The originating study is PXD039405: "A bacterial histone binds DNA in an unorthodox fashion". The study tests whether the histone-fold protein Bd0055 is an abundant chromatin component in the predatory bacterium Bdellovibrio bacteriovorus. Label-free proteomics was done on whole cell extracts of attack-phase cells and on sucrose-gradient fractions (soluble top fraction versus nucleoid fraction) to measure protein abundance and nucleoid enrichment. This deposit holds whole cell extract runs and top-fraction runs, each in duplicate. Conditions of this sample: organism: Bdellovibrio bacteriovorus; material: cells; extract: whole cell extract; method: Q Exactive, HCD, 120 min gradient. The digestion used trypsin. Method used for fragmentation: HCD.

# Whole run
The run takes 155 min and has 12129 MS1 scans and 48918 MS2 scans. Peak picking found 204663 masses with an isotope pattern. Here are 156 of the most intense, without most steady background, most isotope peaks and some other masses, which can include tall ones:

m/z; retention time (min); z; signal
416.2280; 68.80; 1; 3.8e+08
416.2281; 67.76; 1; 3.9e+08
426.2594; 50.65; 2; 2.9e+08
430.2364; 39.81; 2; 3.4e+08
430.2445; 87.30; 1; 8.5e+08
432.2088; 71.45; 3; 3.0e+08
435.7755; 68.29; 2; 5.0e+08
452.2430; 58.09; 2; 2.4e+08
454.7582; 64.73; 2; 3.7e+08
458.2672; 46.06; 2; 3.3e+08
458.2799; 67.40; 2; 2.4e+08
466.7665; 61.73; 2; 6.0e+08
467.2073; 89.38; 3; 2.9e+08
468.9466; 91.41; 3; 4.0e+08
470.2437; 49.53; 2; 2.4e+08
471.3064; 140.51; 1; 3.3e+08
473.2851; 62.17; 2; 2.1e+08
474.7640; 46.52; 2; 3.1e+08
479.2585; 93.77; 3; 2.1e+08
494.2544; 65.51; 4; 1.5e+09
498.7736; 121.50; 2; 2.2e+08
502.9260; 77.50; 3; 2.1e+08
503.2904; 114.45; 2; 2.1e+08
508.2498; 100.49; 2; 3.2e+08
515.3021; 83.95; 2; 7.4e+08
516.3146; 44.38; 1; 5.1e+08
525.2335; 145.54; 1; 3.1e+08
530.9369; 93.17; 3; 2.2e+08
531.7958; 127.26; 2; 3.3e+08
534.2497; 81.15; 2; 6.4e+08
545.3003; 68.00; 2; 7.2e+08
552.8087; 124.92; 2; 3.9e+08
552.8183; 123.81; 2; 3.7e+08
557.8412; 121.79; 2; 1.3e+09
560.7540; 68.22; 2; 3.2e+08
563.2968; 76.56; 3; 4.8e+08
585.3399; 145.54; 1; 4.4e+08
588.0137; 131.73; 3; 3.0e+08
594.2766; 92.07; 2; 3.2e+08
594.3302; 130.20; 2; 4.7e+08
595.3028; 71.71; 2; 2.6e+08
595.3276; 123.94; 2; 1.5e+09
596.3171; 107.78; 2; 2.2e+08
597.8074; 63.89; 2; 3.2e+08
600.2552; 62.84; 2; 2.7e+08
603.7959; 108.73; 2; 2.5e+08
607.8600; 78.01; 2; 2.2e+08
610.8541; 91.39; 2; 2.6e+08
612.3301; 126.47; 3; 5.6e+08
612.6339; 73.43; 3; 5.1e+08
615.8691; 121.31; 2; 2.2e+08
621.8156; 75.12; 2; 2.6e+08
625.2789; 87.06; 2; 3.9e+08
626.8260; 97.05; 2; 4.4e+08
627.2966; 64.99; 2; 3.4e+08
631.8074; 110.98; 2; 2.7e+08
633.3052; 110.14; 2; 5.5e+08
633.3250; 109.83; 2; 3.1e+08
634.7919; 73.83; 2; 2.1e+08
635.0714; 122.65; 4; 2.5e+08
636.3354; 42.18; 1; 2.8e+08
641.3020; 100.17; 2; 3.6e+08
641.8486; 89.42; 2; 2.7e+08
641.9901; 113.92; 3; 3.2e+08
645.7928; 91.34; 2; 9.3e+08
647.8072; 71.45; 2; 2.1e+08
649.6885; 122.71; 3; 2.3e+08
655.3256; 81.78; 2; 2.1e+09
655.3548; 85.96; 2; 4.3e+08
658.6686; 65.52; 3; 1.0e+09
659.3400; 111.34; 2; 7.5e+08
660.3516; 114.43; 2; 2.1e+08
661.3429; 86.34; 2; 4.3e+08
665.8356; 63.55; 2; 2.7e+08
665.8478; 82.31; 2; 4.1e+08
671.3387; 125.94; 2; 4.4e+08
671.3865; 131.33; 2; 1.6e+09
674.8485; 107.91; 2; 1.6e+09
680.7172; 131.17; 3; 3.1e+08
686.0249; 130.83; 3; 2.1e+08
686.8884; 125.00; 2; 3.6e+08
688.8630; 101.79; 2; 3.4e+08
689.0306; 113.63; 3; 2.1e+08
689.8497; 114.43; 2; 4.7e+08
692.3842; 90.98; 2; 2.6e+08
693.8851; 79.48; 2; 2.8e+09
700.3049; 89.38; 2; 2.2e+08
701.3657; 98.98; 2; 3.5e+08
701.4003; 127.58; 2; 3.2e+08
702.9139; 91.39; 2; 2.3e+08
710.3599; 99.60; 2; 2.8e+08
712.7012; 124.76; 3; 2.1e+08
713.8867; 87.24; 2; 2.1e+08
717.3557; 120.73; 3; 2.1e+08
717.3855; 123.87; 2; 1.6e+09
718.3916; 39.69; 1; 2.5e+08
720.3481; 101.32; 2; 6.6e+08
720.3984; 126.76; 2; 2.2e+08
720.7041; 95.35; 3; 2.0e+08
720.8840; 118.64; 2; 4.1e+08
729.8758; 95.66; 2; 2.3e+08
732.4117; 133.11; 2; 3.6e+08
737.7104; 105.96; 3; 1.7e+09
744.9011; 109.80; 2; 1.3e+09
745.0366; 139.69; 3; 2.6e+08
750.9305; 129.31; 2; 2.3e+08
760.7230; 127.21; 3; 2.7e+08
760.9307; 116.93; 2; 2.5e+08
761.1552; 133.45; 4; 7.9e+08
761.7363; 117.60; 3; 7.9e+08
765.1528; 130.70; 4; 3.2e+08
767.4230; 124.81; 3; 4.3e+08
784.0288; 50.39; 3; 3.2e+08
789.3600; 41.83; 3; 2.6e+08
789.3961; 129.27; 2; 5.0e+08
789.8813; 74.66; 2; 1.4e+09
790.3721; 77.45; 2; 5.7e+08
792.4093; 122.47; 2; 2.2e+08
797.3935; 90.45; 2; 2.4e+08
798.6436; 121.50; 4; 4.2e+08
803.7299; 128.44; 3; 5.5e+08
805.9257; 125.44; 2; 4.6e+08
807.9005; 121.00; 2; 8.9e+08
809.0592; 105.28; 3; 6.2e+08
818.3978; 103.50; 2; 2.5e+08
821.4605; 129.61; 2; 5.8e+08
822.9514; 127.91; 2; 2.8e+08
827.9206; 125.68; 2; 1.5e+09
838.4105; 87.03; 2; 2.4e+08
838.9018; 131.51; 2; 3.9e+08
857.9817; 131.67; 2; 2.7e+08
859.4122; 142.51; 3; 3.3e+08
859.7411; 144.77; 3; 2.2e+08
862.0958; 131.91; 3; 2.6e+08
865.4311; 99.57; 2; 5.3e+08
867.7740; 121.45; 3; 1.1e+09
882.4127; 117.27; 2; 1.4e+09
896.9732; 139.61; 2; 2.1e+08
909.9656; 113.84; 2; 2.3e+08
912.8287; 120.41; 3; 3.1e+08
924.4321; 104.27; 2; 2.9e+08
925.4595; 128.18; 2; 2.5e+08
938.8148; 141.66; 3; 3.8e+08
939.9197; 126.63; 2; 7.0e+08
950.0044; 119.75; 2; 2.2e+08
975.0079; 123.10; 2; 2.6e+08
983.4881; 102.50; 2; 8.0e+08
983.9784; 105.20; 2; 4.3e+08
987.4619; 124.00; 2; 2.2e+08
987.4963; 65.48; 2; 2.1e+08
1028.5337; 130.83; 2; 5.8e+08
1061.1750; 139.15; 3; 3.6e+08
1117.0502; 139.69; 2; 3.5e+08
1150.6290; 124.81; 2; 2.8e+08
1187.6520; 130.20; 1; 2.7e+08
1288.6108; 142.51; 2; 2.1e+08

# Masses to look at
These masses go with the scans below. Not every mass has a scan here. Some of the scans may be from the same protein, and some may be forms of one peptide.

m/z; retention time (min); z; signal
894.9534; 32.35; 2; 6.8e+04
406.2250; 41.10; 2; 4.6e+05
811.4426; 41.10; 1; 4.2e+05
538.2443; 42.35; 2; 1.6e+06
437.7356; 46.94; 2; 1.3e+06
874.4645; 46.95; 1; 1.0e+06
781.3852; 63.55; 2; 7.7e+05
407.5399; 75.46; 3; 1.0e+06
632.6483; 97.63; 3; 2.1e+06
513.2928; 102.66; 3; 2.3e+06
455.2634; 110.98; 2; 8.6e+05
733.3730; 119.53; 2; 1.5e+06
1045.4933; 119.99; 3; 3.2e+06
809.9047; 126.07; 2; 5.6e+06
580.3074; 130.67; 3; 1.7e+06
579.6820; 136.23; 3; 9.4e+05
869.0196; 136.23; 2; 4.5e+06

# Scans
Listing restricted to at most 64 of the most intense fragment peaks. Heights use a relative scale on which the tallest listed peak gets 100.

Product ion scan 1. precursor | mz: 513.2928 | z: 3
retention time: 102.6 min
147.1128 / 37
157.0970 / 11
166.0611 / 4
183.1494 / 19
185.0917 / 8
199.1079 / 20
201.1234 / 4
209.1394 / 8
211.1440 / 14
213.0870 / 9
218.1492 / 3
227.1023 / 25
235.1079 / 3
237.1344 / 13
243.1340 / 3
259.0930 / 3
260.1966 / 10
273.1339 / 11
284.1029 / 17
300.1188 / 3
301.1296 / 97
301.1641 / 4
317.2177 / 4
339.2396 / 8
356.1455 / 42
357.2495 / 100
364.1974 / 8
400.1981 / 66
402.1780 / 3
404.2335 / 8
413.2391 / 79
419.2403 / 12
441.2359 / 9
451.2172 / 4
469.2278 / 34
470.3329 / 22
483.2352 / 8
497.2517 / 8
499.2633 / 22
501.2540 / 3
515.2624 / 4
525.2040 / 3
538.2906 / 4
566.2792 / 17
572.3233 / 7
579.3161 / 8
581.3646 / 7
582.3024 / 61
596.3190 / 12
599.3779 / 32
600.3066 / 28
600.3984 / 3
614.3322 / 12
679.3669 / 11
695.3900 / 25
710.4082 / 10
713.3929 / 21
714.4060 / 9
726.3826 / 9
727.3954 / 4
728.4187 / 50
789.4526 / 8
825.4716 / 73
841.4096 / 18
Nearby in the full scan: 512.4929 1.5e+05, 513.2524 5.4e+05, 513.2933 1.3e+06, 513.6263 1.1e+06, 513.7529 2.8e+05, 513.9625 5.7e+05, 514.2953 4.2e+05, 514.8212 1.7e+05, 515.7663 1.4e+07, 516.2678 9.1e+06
Hits:
1) YHVVTLPEELPLK | 99%
Source protein: arsenite-transporting ATPase (Bd3763, Q6MH02)
Assignments: y1 147.1128, int(LP-28) 183.1494, int(PE-28) 199.1079, int(VT) 201.1234, int(HV-28) 209.1394, int(LP) 211.1440, int(PE) 227.1023, int(HV) 237.1344, int(EL) 243.1340, int(EE) 259.0930, y2 260.1966, a2 273.1339, b2 301.1296, y3-18 339.2396, int(PEE) 356.1455, y3 357.2495, b3 400.1981, y7-18^2 404.2335, y7^2 413.2391, int(TLPE) 441.2359, int(LPEE) 469.2278, y4 470.3329, b4 499.2633, int(PEELP) 566.2792, y5-18 581.3646, b5-18 582.3024, y5 599.3779, int(PEELPL) 679.3669, b6-18 695.3900, y6-18 710.4082, b6 713.3929, y6 728.4187, y7 825.4716
Probably mixed in: SPDFFDVAK, 2+, precursor 513.25. Ions: b2 185.0917, y2 218.1492, b3 300.1188, y3 317.2177, y5 579.3161, y6 726.3826, y7 841.4096

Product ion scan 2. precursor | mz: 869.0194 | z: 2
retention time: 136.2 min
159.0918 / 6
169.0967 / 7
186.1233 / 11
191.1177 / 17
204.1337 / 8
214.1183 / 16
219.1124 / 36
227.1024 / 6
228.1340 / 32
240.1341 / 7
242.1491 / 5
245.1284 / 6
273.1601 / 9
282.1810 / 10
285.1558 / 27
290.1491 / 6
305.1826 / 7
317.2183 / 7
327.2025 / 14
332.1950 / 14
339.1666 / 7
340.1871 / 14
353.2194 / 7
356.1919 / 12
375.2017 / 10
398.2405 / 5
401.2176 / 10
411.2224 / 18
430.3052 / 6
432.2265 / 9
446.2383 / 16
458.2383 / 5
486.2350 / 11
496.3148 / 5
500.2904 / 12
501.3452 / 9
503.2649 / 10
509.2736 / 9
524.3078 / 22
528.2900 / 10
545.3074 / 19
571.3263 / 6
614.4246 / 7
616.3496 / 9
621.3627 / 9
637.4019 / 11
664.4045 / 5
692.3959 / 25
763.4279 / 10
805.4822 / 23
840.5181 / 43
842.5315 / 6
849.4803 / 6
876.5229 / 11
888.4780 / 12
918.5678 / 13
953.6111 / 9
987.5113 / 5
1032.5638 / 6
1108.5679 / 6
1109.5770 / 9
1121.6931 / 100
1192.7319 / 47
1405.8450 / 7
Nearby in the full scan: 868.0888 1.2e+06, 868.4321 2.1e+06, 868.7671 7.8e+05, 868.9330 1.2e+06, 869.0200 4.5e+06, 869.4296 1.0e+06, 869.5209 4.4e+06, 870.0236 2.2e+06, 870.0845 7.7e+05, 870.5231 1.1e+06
Hits:
1) AFINVAPALPELAILGK | 99%
Source protein: arsenite-transporting ATPase (Bd3763, Q6MH02)
Assignments: int(AP) 169.0967, y2-18 186.1233, a2 191.1177, y2 204.1337, int(NV) 214.1183, b2 219.1124, int(PE) 227.1024, int(IN) 228.1340, int(APA) 240.1341, int(PAL) 282.1810, int(NVA) 285.1558, y3 317.2183, int(INV) 327.2025, b3 332.1950, int(LPE) 340.1871, int(APAL) 353.2194, int(FIN) 375.2017, int(INVA) 398.2405, int(ALPE) 411.2224, y4 430.3052, b4 446.2383, y5 501.3452, int(PELAI) 524.3078, b5-17 528.2900, b5 545.3074, y6 614.4246, b6 616.3496, int(PALPEL) 621.3627, y13-18^2 637.4019, y8 840.5181, y9 953.6111, y11 1121.6931, y12 1192.7319, y14 1405.8450

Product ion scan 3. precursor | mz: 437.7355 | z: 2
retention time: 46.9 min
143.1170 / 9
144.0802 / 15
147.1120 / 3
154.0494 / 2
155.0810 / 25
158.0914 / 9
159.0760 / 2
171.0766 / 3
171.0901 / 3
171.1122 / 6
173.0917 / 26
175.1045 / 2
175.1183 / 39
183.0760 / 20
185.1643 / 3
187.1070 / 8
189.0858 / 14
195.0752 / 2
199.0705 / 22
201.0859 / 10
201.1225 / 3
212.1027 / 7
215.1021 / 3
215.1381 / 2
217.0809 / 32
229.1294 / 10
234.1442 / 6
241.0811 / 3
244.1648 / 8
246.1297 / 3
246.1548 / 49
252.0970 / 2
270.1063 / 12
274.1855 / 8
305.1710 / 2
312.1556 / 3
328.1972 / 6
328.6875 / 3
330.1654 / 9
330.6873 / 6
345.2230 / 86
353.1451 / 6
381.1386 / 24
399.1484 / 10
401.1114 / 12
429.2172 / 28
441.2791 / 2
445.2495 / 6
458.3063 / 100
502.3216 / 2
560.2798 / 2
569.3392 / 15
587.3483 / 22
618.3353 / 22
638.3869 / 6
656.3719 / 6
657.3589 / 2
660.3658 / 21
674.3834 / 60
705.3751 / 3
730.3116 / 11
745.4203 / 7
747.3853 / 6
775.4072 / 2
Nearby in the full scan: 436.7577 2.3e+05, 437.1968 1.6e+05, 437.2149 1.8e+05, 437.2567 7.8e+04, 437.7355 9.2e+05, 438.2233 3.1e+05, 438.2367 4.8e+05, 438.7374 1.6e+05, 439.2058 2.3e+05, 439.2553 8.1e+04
Hits:
1) EASELVAR | 99%
Source protein: arsenite-transporting ATPase (Bd3763, Q6MH02)
Assignments: int(VA-28) 143.1170, y1-17 158.0914, int(AS) 159.0760, int(VA) 171.1122, a2 173.0917, y1 175.1183, b2-18 183.0760, int(SE-28) 189.0858, int(SE-18) 199.0705, b2 201.0859, int(SE) 217.0809, y2-17 229.1294, y2 246.1548, b3-18 270.1063, int(SEL-18) 312.1556, y3-17 328.1972, y6-18^2 328.6875, int(SEL) 330.1654, y3 345.2230, b4-18 399.1484, parent-17^2 429.2172, y4-17 441.2791, y4 458.3063, y5-18 569.3392, y5 587.3483, y6-18 656.3719, y6-17 657.3589, y6 674.3834, y7 745.4203

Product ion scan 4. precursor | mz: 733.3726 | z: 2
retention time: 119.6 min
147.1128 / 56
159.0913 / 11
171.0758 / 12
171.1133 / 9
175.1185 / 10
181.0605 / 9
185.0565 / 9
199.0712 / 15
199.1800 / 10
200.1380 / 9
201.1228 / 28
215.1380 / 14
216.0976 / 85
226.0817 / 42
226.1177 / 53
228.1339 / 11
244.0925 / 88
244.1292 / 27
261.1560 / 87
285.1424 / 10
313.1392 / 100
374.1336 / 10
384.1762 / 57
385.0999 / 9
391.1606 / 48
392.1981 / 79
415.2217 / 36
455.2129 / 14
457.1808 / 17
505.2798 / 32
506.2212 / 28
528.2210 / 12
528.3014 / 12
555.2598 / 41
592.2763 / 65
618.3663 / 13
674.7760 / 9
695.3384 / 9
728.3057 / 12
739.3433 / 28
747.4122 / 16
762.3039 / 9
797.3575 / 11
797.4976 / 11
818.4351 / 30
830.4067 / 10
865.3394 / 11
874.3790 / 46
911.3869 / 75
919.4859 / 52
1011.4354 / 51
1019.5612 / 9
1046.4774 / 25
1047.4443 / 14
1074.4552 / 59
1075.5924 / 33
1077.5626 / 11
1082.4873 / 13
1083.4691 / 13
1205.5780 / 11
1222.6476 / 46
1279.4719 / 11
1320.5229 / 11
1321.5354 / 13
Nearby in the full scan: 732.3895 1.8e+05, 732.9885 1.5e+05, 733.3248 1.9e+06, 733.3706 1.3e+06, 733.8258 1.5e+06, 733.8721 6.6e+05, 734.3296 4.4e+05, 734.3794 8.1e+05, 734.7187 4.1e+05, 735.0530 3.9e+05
Hits:
1) NEFGVTAELIMNK | 99%
Source protein: arsenite-transporting ATPase (Bd3763, Q6MH02)
Assignments: y1 147.1128, int(VT) 201.1228, a2 216.0976, b2-18 226.0817, b2 244.0925, y2-17 244.1292, y2 261.1560, b3-17 374.1336, b3 391.1606, y3 392.1981, int(TAEL) 415.2217, y4 505.2798, y5 618.3663, y6 747.4122, y7 818.4351, y8 919.4859, y10 1075.5924, b11 1205.5780, y11 1222.6476

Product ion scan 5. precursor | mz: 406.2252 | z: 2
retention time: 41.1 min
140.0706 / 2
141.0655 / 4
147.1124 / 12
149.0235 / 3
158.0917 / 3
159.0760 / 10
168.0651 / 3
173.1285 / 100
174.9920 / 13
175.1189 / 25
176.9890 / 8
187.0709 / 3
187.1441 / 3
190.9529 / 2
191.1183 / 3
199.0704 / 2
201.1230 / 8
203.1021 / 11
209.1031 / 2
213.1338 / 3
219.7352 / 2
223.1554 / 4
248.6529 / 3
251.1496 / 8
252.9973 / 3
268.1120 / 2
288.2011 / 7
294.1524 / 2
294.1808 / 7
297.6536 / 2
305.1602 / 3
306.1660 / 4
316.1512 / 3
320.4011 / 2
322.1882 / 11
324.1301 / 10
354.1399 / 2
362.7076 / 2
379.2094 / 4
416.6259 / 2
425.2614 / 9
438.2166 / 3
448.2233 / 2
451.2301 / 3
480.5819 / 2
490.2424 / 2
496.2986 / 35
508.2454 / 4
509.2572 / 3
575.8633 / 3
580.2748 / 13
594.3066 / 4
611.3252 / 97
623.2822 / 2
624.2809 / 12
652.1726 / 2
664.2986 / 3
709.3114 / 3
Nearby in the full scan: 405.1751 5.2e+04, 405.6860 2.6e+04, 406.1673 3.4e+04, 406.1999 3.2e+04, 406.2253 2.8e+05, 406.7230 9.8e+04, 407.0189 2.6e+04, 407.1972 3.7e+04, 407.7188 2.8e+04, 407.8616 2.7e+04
Hits:
1) SIDAHIR | 99%
Source protein: arsenite-transporting ATPase (Bd3763, Q6MH02)
Assignments: y1-17 158.0917, int(DA-28) 159.0760, a2 173.1285, y1 175.1189, int(DA) 187.0709, b2 201.1230, int(AH) 209.1031, int(HI-28) 223.1554, y4^2 248.6529, int(HI) 251.1496, y2 288.2011, y5-17^2 297.6536, y5^2 306.1660, b3 316.1512, int(AHI) 322.1882, int(DAH) 324.1301, y6^2 362.7076, y3 425.2614, y4 496.2986, y5 611.3252

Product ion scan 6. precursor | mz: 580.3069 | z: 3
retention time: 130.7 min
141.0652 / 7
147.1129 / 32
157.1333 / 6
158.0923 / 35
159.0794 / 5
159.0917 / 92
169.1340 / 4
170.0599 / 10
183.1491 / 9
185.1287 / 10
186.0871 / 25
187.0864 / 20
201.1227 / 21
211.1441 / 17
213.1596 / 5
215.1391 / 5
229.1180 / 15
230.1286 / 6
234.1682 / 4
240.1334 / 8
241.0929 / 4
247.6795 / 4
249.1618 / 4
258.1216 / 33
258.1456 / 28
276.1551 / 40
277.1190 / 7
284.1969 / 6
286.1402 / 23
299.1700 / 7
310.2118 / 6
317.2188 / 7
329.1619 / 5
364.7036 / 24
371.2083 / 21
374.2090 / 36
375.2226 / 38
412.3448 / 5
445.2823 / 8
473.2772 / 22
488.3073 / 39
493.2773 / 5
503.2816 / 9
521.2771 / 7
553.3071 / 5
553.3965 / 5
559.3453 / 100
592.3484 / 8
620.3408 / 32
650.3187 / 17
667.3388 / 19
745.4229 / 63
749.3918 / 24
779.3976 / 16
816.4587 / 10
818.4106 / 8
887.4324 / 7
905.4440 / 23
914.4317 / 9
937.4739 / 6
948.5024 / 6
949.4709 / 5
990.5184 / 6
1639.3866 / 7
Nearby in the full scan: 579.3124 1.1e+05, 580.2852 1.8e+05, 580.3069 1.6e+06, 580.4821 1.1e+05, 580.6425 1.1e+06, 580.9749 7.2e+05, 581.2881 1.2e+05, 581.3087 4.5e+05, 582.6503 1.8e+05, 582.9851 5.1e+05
Hits:
1) VPLYFESSAWALVEK | 99%
Source protein: arsenite-transporting ATPase (Bd3763, Q6MH02)
Assignments: y1 147.1129, int(AL-28) 157.1333, Imm-W 159.0917, a2 169.1340, int(PL-28) 183.1491, int(AL) 185.1287, int(VE-28) 201.1227, int(PL) 211.1441, int(LV) 213.1596, int(VE) 229.1180, int(AW-28) 230.1286, int(AW) 258.1216, y2-18 258.1456, y2 276.1551, int(FE) 277.1190, int(ALV) 284.1969, b3 310.2118, int(AWA) 329.1619, y6-17^2 364.7036, int(WAL) 371.2083, int(PLY) 374.2090, y3 375.2226, a4 445.2823, b4 473.2772, y4 488.3073, int(PLYF) 521.2771, y5 559.3453, a5 592.3484, b5 620.3408, int(PLYFE) 650.3187, y6 745.4229, b6 749.3918, y7 816.4587, b7-18 818.4106, b8-18 905.4440, y9 990.5184

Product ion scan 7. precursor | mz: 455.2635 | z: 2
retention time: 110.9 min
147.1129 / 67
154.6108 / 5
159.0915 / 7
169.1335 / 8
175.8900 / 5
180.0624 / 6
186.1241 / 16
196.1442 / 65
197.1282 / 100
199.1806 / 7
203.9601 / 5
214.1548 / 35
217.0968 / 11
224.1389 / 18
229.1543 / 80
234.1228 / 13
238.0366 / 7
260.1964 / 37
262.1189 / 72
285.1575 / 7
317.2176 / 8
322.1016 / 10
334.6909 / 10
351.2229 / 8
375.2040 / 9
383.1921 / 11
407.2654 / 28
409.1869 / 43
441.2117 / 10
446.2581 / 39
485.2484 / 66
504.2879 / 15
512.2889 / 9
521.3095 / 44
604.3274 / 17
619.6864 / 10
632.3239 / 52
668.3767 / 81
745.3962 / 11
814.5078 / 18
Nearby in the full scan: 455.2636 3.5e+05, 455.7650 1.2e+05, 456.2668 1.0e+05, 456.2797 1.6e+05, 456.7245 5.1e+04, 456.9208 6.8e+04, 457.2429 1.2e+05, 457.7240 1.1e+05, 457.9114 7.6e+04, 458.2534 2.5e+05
Hits:
1) QIFNFLK | 99%
Source protein: DUF2062 domain-containing protein (Bd2944, Q6MJ41)
Assignments: y1 147.1129, a2 214.1548, b2-18 224.1389, int(FN-28) 234.1228, y2 260.1964, int(FN) 262.1189, y5^2 334.6909, int(IFN) 375.2040, y3 407.2654, int(FNF) 409.1869, parent-18^2 446.2581, b4-18 485.2484, y4 521.3095, b5-18 632.3239, y5 668.3767, b6-18 745.3962

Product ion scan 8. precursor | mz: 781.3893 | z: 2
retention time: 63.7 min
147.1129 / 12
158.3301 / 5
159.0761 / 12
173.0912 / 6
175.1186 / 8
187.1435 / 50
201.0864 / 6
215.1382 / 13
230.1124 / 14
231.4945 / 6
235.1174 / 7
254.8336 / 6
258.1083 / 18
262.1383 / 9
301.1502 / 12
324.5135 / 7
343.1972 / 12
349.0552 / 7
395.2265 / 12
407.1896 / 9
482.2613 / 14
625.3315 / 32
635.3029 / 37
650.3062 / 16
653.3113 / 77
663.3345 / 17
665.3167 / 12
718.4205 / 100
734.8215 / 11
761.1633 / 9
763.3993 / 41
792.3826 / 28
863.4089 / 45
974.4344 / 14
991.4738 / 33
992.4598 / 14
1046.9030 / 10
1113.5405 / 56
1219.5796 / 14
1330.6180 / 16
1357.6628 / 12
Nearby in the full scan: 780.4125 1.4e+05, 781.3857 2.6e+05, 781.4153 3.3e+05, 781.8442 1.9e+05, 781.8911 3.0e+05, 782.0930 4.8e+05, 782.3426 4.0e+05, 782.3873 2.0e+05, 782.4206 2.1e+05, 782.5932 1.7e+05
Hits:
1) TLQEVQAENSDLSK | 99%
Source protein: arsenite-transporting ATPase (Bd3763, Q6MH02)
Assignments: y1 147.1129, a2 187.1435, b2 215.1382, b3 343.1972, y6 663.3345, y12-18^2 665.3167, y7 792.3826, y8 863.4089, y9-17 974.4344, y9 991.4738, y11 1219.5796, y12-17 1330.6180

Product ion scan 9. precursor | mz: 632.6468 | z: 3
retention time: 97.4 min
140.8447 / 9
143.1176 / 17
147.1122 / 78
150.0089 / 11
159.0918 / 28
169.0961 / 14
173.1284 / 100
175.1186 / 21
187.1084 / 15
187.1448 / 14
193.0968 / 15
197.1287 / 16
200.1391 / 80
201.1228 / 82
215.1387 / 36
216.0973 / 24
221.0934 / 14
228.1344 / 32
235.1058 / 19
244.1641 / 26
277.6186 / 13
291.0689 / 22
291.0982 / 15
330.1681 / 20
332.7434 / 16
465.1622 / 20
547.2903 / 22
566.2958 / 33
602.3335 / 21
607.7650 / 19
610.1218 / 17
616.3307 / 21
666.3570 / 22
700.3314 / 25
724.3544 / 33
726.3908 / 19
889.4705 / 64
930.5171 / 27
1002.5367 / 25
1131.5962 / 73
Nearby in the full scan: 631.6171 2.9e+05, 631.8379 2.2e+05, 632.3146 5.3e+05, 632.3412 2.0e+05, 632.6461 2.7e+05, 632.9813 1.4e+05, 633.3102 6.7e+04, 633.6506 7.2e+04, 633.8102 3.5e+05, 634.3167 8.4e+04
Hits: unidentified

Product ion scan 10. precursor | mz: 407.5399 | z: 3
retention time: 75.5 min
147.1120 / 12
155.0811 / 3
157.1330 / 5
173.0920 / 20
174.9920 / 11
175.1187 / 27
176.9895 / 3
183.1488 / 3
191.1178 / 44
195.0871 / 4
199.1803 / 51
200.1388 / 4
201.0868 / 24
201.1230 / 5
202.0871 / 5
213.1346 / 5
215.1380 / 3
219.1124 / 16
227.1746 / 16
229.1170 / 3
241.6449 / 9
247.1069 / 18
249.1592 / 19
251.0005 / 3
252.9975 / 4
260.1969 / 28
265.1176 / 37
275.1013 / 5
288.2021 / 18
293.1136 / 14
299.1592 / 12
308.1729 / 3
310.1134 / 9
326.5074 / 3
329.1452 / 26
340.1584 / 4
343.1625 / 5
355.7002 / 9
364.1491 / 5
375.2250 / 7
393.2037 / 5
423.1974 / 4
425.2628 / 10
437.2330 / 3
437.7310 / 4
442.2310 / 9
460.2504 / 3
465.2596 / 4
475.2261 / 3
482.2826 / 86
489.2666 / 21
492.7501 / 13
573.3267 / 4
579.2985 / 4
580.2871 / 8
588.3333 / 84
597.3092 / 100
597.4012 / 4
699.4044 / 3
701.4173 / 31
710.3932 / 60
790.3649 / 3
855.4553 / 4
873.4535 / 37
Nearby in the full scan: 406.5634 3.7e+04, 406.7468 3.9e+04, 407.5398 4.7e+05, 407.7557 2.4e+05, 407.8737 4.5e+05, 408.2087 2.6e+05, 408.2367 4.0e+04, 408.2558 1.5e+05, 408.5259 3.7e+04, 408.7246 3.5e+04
Hits:
1) FAEYLDGHIR | 99%
Source protein: arsenite-transporting ATPase (Bd3763, Q6MH02)
Assignments: int(AE-28) 173.0920, y1 175.1187, a2 191.1178, int(GH) 195.0871, int(AE) 201.0868, int(LD-28) 201.1230, y3^2 213.1346, b2 219.1124, int(LD) 229.1170, y4^2 241.6449, int(EY-28) 265.1176, int(EY-18) 275.1013, y2 288.2021, int(EY) 293.1136, y5^2 299.1592, int(GHI) 308.1729, int(DGH) 310.1134, y6^2 355.7002, int(AEY) 364.1491, int(LDGH) 423.1974, y3 425.2628, y7^2 437.2330, y4-17 465.2596, y4 482.2826, y8-18^2 492.7501, y5-18 579.2985, y5-17 580.2871, y5 597.3092, y6 710.3932, y7 873.4535

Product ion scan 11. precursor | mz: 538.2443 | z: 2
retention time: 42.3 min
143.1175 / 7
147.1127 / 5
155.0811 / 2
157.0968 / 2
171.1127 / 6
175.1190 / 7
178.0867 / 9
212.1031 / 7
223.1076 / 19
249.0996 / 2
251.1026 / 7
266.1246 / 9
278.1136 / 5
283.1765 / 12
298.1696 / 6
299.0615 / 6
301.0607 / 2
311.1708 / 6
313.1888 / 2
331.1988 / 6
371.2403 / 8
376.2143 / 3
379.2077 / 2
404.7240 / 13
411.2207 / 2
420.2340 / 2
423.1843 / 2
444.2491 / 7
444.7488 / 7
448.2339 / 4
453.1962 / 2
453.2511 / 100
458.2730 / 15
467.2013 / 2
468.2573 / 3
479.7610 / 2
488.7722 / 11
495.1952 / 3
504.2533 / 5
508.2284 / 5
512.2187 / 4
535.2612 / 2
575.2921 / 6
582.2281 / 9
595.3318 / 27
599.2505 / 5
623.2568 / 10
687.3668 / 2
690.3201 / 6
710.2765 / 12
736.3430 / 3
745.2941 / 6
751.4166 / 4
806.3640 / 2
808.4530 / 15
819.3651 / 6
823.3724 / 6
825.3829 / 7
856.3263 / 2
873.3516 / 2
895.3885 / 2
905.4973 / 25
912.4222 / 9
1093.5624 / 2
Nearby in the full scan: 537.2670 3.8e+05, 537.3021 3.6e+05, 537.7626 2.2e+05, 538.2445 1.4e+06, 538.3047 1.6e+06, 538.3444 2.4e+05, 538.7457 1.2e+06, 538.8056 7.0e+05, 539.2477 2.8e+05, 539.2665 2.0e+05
Hits:
1) YSFEELC[Carbamidomethyl]K | 35%
2) other | 65%
Source protein: uroporphyrinogen decarboxylase (LMANV2_90111, A0AAQ1P440, Leptospira interrogans), if the peptide is right
Assignments: y1 147.1127, a2 223.1076, b2 251.1026, y3 420.2340, y6 825.3829, y7-17 895.3885, y7 912.4222
Probably mixed in: GVVEDAGGTGGR, 2+, precursor 537.76. Ions: b2 157.0968, y1 175.1190, y6 504.2533, y7 575.2921, y8 690.3201, y9 819.3651

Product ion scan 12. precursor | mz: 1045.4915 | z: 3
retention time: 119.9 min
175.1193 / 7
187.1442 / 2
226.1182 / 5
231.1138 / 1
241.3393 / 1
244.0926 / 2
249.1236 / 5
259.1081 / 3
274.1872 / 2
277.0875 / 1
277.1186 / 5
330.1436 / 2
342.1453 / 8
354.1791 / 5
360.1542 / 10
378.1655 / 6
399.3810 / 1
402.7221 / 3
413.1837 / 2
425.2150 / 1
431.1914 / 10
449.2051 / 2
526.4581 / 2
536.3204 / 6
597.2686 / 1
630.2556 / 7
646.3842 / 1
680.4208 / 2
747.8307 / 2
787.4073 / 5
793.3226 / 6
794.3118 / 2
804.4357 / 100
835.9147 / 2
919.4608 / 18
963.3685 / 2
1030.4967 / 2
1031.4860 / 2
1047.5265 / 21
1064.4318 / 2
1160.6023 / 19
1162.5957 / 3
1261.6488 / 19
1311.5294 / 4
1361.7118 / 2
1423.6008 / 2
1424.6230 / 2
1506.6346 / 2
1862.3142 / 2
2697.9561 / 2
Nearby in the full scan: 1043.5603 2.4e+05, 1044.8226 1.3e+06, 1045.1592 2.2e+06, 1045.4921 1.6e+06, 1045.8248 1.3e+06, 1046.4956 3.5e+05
Hits: unidentified

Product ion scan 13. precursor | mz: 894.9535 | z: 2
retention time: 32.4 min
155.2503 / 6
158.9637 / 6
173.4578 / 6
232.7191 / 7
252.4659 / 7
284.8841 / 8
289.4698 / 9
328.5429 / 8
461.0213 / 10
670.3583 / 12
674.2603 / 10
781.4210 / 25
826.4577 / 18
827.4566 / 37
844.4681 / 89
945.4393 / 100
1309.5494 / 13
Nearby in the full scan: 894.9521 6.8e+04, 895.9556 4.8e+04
Hits: not identified

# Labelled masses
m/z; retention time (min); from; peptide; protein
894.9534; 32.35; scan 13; unlabelled; -
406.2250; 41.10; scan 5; SIDAHIR; arsenite-transporting ATPase (Q6MH02)
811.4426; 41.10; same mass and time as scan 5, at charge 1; SIDAHIR; arsenite-transporting ATPase (Q6MH02)
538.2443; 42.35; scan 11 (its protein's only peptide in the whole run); YSFEELC[Carbamidomethyl]K (only a guess); uroporphyrinogen decarboxylase (A0AAQ1P440), if the peptide is right (rests on one peptide)
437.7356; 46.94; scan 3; EASELVAR; arsenite-transporting ATPase (Q6MH02)
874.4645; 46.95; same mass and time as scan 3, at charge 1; EASELVAR; arsenite-transporting ATPase (Q6MH02)
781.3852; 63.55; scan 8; TLQEVQAENSDLSK; arsenite-transporting ATPase (Q6MH02)
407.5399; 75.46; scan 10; FAEYLDGHIR; arsenite-transporting ATPase (Q6MH02)
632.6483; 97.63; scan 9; unlabelled; -
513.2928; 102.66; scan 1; YHVVTLPEELPLK; arsenite-transporting ATPase (Q6MH02)
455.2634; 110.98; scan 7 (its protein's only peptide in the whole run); QIFNFLK; DUF2062 domain-containing protein (Q6MJ41) (rests on one peptide)
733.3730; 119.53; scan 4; NEFGVTAELIMNK; arsenite-transporting ATPase (Q6MH02)
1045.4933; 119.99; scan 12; unlabelled; -
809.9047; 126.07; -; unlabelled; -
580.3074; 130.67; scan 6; VPLYFESSAWALVEK; arsenite-transporting ATPase (Q6MH02)
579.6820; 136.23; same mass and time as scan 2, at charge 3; AFINVAPALPELAILGK; arsenite-transporting ATPase (Q6MH02)
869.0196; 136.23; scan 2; AFINVAPALPELAILGK; arsenite-transporting ATPase (Q6MH02)

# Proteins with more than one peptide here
- Scans 1, 2, 3, 4, 5, 6, 8 and 10: 8 peptides of arsenite-transporting ATPase (Bd3763, Q6MH02). These scans cover residues 118-134, 186-192, 199-219, 222-234, 244-267 and 286-300 of its 306 residues.